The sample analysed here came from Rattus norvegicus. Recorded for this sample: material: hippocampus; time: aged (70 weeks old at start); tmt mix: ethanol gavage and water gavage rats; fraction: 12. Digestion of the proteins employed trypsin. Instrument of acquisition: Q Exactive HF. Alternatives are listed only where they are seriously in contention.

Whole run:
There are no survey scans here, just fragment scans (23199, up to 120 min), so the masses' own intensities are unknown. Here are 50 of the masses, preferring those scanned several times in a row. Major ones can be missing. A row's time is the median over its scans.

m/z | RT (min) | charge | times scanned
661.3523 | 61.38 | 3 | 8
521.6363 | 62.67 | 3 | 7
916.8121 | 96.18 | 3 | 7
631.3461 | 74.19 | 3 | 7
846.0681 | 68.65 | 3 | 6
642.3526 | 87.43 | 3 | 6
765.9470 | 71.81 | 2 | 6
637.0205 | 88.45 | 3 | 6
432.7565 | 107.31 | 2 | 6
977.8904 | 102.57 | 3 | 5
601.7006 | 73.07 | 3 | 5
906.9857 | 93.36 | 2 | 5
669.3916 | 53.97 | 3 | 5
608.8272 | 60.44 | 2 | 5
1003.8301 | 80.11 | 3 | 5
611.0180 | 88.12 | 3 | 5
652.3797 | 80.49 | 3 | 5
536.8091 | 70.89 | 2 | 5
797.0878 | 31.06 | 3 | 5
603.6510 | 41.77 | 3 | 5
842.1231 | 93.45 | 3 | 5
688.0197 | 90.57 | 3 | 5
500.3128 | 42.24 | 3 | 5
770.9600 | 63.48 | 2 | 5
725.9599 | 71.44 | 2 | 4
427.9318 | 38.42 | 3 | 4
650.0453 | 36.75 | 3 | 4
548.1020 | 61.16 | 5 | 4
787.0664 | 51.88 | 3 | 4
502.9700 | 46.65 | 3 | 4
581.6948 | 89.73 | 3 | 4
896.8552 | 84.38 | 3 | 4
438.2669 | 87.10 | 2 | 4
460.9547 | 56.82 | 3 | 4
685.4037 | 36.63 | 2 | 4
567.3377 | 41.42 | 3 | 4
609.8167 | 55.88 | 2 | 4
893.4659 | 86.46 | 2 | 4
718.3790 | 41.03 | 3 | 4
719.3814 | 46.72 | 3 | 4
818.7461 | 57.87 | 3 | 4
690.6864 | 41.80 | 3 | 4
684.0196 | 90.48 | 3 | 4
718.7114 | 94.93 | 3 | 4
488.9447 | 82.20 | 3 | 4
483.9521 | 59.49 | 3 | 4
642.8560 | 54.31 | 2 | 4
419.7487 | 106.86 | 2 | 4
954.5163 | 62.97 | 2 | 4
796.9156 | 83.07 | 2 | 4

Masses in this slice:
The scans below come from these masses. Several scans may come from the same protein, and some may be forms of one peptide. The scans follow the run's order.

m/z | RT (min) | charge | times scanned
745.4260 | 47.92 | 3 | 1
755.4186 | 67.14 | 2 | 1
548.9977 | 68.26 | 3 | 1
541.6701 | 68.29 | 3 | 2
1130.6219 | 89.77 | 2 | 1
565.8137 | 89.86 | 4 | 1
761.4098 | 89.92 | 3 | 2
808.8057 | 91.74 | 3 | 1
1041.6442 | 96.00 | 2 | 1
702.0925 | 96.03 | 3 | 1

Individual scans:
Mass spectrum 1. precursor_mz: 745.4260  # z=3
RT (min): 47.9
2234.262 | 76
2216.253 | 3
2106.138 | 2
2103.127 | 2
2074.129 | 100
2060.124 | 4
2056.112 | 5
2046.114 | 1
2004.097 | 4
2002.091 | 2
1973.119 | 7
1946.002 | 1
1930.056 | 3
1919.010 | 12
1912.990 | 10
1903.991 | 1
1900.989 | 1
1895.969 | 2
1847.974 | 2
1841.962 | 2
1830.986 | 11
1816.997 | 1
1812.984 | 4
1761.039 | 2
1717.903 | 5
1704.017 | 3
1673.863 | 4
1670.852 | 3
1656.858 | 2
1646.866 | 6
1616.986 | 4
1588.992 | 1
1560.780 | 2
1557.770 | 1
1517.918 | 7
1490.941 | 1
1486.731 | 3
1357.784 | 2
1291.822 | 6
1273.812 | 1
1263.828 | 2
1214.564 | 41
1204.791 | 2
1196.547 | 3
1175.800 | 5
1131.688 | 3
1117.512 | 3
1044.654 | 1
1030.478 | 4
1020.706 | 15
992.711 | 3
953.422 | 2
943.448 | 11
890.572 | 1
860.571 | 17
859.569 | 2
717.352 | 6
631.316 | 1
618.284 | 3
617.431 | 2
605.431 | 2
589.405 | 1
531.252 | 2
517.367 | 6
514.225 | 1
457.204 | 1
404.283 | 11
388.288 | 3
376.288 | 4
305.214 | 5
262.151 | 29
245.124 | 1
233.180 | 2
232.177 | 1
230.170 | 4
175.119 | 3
Peaks accounted for:
175.119	y1 +R
262.151	y2 +S
531.252	y5 +GPD
618.284	y6 +S
717.352	y7 +V
943.448	y9 +PE
1030.478	y10 +S
1117.512	y11 +S
1214.564	y12 +P
1646.866	y13 +K[TMTpro]
1717.903	y14 +A
1830.986	y15 +L
404.283	b1 +[TMTpro]-V
517.367	b2 +L
1020.706	b4 +AK[TMTpro]
1204.791	b6 +PS
1291.822	b7 +S
1517.918	b9 +PE
1616.986	b10 +V
1704.017	b11 +S
1761.039	b12 +G
1973.119	b14 +PD
245.124	y2-NH3
457.204	y4-NH3
514.225	y5-NH3
1196.547	y12-H2O
1812.984	y15-H2O
1273.812	b7-H2O
376.288	a1
992.711	a4
1263.828	a7
1588.992	a10
2234.262	precursor
617.431	int(LAK[TMTpro])
305.214	tag ion
Rank 1: [TMTpro]-VLAK[TMTpro]PSSPEVSGPDSR
Confidence in the match: 0.99
Source protein: Tyrosine-protein phosphatase non-receptor type substrate 1 (Sirpa, P97710)

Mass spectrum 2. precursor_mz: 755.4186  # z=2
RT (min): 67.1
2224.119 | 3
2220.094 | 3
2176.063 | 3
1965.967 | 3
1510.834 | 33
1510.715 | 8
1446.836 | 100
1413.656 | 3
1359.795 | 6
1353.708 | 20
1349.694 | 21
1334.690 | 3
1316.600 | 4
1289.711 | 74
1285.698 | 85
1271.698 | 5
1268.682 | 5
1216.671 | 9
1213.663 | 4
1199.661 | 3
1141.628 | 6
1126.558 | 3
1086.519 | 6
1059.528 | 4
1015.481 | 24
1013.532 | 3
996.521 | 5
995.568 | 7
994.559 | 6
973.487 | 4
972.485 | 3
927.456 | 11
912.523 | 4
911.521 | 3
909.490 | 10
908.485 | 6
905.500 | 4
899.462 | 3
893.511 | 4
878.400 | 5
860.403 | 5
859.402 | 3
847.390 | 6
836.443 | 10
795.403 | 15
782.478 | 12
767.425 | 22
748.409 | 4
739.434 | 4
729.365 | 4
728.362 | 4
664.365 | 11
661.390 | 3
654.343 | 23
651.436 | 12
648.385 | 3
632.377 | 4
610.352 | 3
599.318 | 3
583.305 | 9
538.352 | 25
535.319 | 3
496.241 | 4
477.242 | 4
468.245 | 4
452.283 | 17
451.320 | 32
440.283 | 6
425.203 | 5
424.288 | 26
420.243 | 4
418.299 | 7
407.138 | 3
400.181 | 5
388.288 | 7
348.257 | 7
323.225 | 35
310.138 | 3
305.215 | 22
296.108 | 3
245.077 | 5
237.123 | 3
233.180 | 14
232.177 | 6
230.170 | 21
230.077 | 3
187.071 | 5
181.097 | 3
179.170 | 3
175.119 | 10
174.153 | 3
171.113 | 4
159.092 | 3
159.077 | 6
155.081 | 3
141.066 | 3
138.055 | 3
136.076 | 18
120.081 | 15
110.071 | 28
Peaks accounted for:
451.320	y1 +K[TMTpro]
538.352	y2 +S
651.436	y3 +L
782.478	y4 +M
911.521	y5 +E
452.283	b1 +[TMTpro]-F
599.318	b2 +M[Oxidation]
728.362	b3 +E
859.402	b4 +M
972.485	b5 +L
1059.528	b6 +S
893.511	y5-H2O
994.559	y6-CH4SO
535.319	b2-CH4SO
664.365	b3-CH4SO
795.403	b4-CH4SO
908.485	b5-CH4SO
424.288	a1
120.081	immonium F
305.215	tag ion
995.568	y6-CH4SO isotope
Rank 1: [TMTpro]-FM[Oxidation]EMLSK[TMTpro]
Confidence in the match: 0.99
Source protein: AP-1 complex subunit beta-1 (Ap1b1, P52303)

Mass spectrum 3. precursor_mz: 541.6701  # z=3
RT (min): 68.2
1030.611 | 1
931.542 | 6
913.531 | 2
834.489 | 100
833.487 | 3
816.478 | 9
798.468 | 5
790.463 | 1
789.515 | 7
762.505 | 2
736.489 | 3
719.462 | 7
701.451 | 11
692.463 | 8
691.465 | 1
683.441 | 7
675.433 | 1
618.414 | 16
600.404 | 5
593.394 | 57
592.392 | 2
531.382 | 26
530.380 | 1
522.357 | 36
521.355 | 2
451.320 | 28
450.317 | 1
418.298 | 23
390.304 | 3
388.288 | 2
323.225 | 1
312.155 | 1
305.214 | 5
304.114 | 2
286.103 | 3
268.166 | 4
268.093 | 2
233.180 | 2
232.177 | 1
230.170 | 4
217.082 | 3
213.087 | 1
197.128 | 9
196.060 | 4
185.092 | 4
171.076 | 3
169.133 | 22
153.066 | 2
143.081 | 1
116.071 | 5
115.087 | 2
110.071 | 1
Peaks accounted for:
451.320	y1 +K[TMTpro]
522.357	y2 +A
593.394	y3 +A
692.463	y4 +V
789.515	y5 +P
418.298	b1 +[TMTpro]-L
531.382	b2 +L
618.414	b3 +S
719.462	b4 +T
834.489	b5 +D
931.542	b6 +P
1030.611	b7 +V
675.433	y4-NH3
600.404	b3-H2O
701.451	b4-H2O
816.478	b5-H2O
913.531	b6-H2O
390.304	a1
691.465	a4
115.087	int(AA-CO)
143.081	int(AA)
169.133	int(PV-CO)
185.092	int(DP-CO)
197.128	int(PV)
213.087	int(DP)
217.082	int(TD)
268.166	int(PVA)
286.103	int(STD-H2O)
304.114	int(STD)
312.155	int(DPV)
305.214	tag ion
Rank 1: [TMTpro]-LLSTDPVAAK[TMTpro]
Confidence in the match: 0.99
Source protein: AP-1 complex subunit beta-1 (Ap1b1, P52303)

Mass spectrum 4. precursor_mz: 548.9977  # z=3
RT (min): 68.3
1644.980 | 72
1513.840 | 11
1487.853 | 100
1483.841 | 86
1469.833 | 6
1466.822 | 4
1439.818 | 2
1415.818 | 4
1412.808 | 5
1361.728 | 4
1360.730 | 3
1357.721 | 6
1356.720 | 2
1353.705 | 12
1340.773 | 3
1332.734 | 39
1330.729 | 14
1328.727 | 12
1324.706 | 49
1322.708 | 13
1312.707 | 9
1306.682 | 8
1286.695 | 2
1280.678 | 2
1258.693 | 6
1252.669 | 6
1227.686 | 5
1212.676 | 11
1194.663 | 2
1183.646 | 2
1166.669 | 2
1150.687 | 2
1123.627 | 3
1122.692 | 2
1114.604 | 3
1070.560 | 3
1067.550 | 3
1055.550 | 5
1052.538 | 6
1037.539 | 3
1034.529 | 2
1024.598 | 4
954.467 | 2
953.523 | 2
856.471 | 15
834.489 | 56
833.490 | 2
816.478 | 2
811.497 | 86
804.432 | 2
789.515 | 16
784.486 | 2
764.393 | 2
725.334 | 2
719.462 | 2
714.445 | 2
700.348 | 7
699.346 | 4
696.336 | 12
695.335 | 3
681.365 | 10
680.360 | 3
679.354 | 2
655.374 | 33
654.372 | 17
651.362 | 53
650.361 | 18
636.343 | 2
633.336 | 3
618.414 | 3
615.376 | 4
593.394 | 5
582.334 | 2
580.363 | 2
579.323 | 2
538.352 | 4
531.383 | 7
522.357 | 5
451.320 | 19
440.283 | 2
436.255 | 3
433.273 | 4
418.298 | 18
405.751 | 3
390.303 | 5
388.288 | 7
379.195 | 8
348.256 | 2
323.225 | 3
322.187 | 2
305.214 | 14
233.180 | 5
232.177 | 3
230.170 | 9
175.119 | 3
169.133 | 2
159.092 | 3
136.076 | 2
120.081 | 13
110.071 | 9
Peaks accounted for:
451.320	y1 +K[TMTpro]
522.357	y2 +A
593.394	y3 +A
789.515	y5 +PV
1114.604	y8 +STD[Cation:Na]
1227.686	y9 +L
418.298	b1 +[TMTpro]-L
531.383	b2 +L
618.414	b3 +S
719.462	b4 +T
856.471	b5 +D[Cation:Na]
953.523	b6 +P
1123.627	b8 +VA
1194.663	b9 +A
390.303	a1
1166.669	a9
1644.980	precursor
305.214	tag ion
Rank 1: [TMTpro]-LLSTDPVAAK[TMTpro] with a sodium ion in place of a proton (+21.982 Da) (unlocalised)
Confidence in the match: 0.40
Source protein: AP-1 complex subunit beta-1 (Ap1b1, P52303), if the peptide is right

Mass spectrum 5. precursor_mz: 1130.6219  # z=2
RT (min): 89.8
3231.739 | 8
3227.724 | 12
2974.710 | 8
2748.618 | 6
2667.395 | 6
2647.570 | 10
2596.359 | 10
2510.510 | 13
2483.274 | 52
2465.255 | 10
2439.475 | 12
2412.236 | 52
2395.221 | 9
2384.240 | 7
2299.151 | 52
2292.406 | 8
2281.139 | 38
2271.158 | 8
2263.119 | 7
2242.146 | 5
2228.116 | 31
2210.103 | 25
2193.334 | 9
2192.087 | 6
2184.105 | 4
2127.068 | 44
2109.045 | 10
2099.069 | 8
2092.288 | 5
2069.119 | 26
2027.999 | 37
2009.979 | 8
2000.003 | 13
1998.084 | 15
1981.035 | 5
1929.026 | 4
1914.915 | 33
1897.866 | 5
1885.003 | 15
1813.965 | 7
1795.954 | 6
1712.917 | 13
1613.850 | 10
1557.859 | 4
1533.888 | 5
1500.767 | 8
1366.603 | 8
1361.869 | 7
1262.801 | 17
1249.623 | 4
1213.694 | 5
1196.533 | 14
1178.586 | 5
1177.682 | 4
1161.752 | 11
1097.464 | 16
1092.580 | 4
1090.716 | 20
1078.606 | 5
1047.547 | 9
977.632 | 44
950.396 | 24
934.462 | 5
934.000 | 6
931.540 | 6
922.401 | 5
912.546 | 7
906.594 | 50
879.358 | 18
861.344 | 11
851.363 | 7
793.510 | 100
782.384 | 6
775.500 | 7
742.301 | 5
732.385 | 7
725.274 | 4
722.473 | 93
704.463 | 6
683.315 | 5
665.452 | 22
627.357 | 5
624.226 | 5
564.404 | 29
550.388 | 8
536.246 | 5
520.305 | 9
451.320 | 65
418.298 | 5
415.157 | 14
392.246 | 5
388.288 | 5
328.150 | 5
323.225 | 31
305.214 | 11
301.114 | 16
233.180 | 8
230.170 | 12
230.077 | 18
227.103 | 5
Peaks accounted for:
451.320	y1 +K[TMTpro]
550.388	y2 +V
912.546	y5 +NTF
1213.694	y8 +MAV
392.246	b1 +[TMTpro]-S
520.305	b2 +Q
732.385	b4 +PD
934.462	b6 +MA
1047.547	b7 +I
1178.586	b8 +M
1249.623	b9 +A
305.214	tag ion
Rank 1: [TMTpro]-SQPDMAIMAVNTFVK[TMTpro]
Confidence in the match: 0.90
Source protein: AP-1 complex subunit beta-1 (Ap1b1, P52303)

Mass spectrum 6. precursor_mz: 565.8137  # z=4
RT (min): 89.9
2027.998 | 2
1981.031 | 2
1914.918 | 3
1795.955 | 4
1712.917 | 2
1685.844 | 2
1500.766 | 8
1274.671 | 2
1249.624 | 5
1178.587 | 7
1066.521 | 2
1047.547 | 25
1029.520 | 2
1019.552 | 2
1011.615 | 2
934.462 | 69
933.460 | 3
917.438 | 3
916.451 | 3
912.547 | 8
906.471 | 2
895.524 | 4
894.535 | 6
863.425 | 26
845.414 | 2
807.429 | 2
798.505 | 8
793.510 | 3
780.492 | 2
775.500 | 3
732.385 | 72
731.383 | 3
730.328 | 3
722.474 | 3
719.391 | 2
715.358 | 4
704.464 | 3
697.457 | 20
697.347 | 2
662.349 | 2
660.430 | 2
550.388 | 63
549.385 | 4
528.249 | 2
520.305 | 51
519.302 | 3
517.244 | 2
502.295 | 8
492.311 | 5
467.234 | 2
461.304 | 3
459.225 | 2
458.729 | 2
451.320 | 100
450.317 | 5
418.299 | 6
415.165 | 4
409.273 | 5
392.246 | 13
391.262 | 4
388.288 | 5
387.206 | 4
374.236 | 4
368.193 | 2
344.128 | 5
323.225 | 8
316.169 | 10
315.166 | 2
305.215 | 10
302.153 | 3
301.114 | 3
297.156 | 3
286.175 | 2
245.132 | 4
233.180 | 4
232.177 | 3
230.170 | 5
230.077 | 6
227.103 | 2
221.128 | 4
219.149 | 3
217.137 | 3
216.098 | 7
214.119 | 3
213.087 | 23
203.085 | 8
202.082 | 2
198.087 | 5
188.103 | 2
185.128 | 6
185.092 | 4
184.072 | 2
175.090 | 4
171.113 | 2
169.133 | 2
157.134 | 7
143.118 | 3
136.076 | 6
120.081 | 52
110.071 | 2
The same neutral mass as scan 5, at another charge and at about the same time. The peaks in common include scan 5's b4, b6, b7, b8, b9, y1, y2 and y5.
Peaks accounted for:
451.320	y1 +K[TMTpro]
550.388	y2 +V
697.457	y3 +F
798.505	y4 +T
912.547	y5 +N
1011.615	y6 +V
392.246	b1 +[TMTpro]-S
520.305	b2 +Q
732.385	b4 +PD
863.425	b5 +M
934.462	b6 +A
1047.547	b7 +I
1178.587	b8 +M
1249.624	b9 +A
780.492	y4-H2O
894.535	y5-H2O
895.524	y5-NH3
502.295	b2-H2O
715.358	b4-NH3
845.414	b5-H2O
916.451	b6-H2O
917.438	b6-NH3
492.311	a2
906.471	a6
1019.552	a7
143.118	int(AV-CO)
157.134	int(AI-CO)
171.113	int(AV)
175.090	int(MA-CO)
185.092	int(PD-CO)
185.128	int(AI)
188.103	int(NT-CO)
198.087	int(NT-H2O)
203.085	int(MA)
213.087	int(PD)
214.119	int(VN)
216.098	int(NT)
217.137	int(IM-CO)
245.132	int(IM)
297.156	int(VNT-H2O)
302.153	int(MAV)
315.166	int(VNT)
316.169	int(MAI)
344.128	int(PDM)
387.206	int(AIMA)
415.165	int(PDMA)
528.249	int(PDMAI)
120.081	immonium F
305.215	tag ion
Rank 1: [TMTpro]-SQPDMAIMAVNTFVK[TMTpro]
Confidence in the match: 0.99
Source protein: AP-1 complex subunit beta-1 (Ap1b1, P52303)

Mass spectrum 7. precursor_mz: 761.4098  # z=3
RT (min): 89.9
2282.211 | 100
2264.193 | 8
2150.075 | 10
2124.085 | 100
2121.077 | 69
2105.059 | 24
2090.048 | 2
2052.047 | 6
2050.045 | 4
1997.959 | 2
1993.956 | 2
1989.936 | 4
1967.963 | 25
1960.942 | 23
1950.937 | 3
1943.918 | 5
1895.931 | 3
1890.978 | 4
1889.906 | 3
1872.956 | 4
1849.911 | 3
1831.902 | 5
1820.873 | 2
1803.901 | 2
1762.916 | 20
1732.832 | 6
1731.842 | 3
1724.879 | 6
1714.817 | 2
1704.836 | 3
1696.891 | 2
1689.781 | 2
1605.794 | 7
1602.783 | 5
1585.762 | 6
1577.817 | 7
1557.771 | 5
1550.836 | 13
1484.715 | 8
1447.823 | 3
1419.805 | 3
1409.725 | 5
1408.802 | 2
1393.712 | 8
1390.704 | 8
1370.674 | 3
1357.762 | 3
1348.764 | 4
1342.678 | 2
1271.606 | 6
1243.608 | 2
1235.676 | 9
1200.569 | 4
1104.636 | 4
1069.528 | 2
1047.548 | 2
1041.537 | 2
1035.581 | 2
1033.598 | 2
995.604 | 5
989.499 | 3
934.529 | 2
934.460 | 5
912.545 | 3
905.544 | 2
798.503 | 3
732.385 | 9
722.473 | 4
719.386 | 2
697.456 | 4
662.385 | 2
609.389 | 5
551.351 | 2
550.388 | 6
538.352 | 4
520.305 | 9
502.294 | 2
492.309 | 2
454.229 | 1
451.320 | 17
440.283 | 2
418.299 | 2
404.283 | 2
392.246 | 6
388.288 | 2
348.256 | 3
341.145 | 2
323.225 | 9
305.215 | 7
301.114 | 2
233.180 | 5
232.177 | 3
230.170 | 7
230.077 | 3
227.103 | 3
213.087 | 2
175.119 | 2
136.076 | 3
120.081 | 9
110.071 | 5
Peaks accounted for: -
Rank 1: unknown

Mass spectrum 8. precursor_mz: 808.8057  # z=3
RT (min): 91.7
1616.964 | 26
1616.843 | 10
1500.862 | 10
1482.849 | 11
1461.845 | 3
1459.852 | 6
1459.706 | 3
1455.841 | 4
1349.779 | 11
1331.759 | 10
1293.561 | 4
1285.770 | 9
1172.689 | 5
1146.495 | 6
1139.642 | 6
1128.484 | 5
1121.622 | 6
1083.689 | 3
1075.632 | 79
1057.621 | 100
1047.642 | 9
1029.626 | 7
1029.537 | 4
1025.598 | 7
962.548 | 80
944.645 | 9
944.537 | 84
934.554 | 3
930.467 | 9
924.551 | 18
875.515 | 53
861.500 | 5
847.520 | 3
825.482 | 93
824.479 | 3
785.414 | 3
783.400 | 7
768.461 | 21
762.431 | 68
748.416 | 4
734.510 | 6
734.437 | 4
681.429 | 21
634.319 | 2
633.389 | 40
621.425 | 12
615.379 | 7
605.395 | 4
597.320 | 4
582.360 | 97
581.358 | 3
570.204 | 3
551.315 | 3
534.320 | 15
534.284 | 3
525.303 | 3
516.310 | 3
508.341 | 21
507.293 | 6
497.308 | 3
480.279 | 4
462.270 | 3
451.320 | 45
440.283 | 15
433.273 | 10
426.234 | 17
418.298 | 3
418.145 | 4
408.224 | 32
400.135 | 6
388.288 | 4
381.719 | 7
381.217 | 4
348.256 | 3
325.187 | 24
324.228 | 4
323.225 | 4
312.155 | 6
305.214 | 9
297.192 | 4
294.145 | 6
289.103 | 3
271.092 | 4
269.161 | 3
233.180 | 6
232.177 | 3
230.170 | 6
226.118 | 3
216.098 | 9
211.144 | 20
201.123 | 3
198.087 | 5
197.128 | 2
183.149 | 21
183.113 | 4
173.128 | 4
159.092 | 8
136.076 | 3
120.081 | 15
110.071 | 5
Peaks accounted for:
451.320	y1 +K[TMTpro]
582.360	y2 +M
681.429	y3 +V
768.461	y4 +S
825.482	y5 +G
924.551	y6 +V
1025.598	y7 +T
1139.642	y8 +N
1349.779	y10 +PL
433.273	b1 +[TMTpro]-Q
534.320	b2 +T
633.389	b3 +V
762.431	b4 +E
875.515	b5 +I
962.548	b6 +S
1075.632	b7 +L
1172.689	b8 +P
1285.770	b9 +L
1500.862	b11 +NT
1121.622	y8-H2O
1331.759	y10-H2O
516.310	b2-H2O
615.379	b3-H2O
944.537	b6-H2O
1057.621	b7-H2O
1482.849	b11-H2O
605.395	a3
734.437	a4
847.520	a5
934.554	a6
1047.642	a7
173.128	int(TV-CO)
183.113	int(TV-H2O)
183.149	int(LP-CO)
198.087	int(NT-H2O)
201.123	int(TV)
211.144	int(LP)
216.098	int(NT)
324.228	int(LPL)
325.187	int(PLN)
426.234	int(PLNT)
525.303	int(PLNTV)
305.214	tag ion
Rank 1: [TMTpro]-QTVEISLPLNTVGSVMK[TMTpro]
Confidence in the match: 0.99
Source protein: AP-1 complex subunit beta-1 (Ap1b1, P52303)

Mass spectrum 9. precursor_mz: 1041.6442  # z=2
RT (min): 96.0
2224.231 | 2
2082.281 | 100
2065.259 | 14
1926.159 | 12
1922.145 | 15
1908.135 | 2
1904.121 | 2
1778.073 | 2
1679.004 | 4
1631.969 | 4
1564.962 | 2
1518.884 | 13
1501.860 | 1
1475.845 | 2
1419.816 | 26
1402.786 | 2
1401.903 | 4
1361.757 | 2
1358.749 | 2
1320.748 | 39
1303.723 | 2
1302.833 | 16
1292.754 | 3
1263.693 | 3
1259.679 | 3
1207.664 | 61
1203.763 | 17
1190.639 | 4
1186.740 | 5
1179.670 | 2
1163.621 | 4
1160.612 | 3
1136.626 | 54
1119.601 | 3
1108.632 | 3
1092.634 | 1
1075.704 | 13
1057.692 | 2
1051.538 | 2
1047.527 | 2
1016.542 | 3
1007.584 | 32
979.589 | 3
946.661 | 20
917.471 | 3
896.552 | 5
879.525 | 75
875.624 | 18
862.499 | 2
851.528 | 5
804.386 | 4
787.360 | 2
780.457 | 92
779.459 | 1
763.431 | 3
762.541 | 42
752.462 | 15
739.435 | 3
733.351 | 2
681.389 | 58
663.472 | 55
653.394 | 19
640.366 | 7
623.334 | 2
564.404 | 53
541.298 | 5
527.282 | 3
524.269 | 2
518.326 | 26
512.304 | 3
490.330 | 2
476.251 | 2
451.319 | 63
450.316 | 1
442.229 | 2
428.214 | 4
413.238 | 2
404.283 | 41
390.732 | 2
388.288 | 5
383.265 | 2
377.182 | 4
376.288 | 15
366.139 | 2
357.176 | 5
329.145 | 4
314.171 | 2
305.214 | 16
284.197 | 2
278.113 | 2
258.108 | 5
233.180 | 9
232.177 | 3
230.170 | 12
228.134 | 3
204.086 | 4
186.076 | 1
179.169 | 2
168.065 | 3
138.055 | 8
Peaks accounted for:
451.319	y1 +K[TMTpro]
564.404	y2 +I
663.472	y3 +V
762.541	y4 +V
875.624	y5 +I
946.661	y6 +A
1075.704	y7 +E
1203.763	y8 +Q
1302.833	y9 +V
1401.903	y10 +V
1564.962	y11 +Y
1679.004	y12 +N
404.283	b1 +[TMTpro]-V
518.326	b2 +N
681.389	b3 +Y
780.457	b4 +V
879.525	b5 +V
1007.584	b6 +Q
1136.626	b7 +E
1207.664	b8 +A
1320.748	b9 +I
1419.816	b10 +V
1518.884	b11 +V
1631.969	b12 +I
1057.692	y7-H2O
1186.740	y8-NH3
763.431	b4-NH3
862.499	b5-NH3
1119.601	b7-NH3
1190.639	b8-NH3
1303.723	b9-NH3
1402.786	b10-NH3
1501.860	b11-NH3
376.288	a1
490.330	a2
653.394	a3
752.462	a4
851.528	a5
979.589	a6
1108.632	a7
1179.670	a8
1292.754	a9
2082.281	precursor
228.134	int(VQ)
258.108	int(QE)
278.113	int(NY)
284.197	int(AIV)
314.171	int(EAI)
329.145	int(QEA)
357.176	int(VQE)
377.182	int(NYV)
383.265	int(AIVV)
413.238	int(EAIV)
428.214	int(VQEA)
442.229	int(QEAI)
476.251	int(NYVV)
305.214	tag ion
Rank 1: [TMTpro]-VNYVVQEAIVVIK[TMTpro]
Confidence in the match: 0.99
Source protein: AP-1 complex subunit beta-1 (Ap1b1, P52303)

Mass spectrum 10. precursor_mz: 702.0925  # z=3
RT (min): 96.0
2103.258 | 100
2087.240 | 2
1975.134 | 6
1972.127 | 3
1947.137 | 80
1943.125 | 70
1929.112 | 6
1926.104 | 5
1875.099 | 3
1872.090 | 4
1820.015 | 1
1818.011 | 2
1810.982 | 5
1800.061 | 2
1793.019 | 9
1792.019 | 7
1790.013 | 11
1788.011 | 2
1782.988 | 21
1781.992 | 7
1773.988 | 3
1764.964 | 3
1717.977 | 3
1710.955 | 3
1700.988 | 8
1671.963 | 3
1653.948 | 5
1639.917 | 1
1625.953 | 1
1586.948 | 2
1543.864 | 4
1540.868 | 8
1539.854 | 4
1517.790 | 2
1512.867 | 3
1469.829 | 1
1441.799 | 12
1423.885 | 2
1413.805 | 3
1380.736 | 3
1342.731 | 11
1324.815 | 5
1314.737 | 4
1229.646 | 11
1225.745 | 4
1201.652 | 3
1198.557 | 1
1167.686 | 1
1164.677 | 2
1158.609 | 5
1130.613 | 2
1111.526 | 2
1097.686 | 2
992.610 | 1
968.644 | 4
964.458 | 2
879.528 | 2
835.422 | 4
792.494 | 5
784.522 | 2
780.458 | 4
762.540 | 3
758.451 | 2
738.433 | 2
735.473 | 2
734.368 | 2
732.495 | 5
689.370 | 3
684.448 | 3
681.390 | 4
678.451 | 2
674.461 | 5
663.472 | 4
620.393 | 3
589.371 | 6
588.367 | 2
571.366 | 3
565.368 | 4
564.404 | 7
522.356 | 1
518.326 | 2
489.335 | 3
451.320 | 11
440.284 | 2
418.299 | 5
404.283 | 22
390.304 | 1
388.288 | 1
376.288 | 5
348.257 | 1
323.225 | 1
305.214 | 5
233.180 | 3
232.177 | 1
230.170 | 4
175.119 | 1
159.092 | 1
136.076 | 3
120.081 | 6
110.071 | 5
Against scan 9, the neutral mass is about 21.98 Da heavier. The peaks in common include that scan's b2, b3, b4, b5, y1, y2, y3 and y4. Shifted by that mass: scan 9's b7 to 1158.609, b8 to 1229.646, b9 to 1342.731, b10 to 1441.799, b11 to 1540.868.
Peaks accounted for:
451.320	y1 +K[TMTpro]
564.404	y2 +I
663.472	y3 +V
762.540	y4 +V
1097.686	y7 +E[Cation:Na]AI
1225.745	y8 +Q
1324.815	y9 +V
1423.885	y10 +V
1586.948	y11 +Y
1700.988	y12 +N
404.283	b1 +[TMTpro]-V
518.326	b2 +N
681.390	b3 +Y
780.458	b4 +V
879.528	b5 +V
1158.609	b7 +QE[Cation:Na]
1229.646	b8 +A
1342.731	b9 +I
1441.799	b10 +V
1540.868	b11 +V
1653.948	b12 +I
376.288	a1
1130.613	a7
1201.652	a8
1314.737	a9
1413.805	a10
1512.867	a11
1625.953	a12
136.076	immonium Y
305.214	tag ion
Rank 1: [TMTpro]-VNYVVQEAIVVIK[TMTpro] with a sodium ion in place of a proton (+21.982 Da) (unlocalised)
Confidence in the match: 0.90
Source protein: AP-1 complex subunit beta-1 (Ap1b1, P52303)

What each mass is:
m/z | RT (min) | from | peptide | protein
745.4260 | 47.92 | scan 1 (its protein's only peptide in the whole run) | [TMTpro]-VLAK[TMTpro]PSSPEVSGPDSR | Sirpa (rests on one peptide)
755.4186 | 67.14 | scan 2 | [TMTpro]-FM[Oxidation]EMLSK[TMTpro] | Ap1b1
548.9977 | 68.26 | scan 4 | [TMTpro]-LLSTDPVAAK[TMTpro] with a sodium ion in place of a proton (+21.982 Da); the site is not settled (only a guess) | Ap1b1, if the peptide is right
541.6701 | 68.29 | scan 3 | [TMTpro]-LLSTDPVAAK[TMTpro] | Ap1b1
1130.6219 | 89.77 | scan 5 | [TMTpro]-SQPDMAIMAVNTFVK[TMTpro] | Ap1b1
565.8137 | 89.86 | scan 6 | [TMTpro]-SQPDMAIMAVNTFVK[TMTpro] | Ap1b1
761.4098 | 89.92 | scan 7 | unassigned | -
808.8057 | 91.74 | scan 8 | [TMTpro]-QTVEISLPLNTVGSVMK[TMTpro] | Ap1b1
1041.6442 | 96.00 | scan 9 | [TMTpro]-VNYVVQEAIVVIK[TMTpro] | Ap1b1
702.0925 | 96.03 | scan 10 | [TMTpro]-VNYVVQEAIVVIK[TMTpro] with a sodium ion in place of a proton (+21.982 Da) (unlocalised) | Ap1b1

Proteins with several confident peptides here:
- Scans 2, 3, 5, 6, 8, 9 and 10: 5 peptides of AP-1 complex subunit beta-1 (Ap1b1, P52303). These scans cover residues 79-93, 266-272, 403-415, 529-538 and 792-808 of its 949 residues. Scan 4 may belong here too.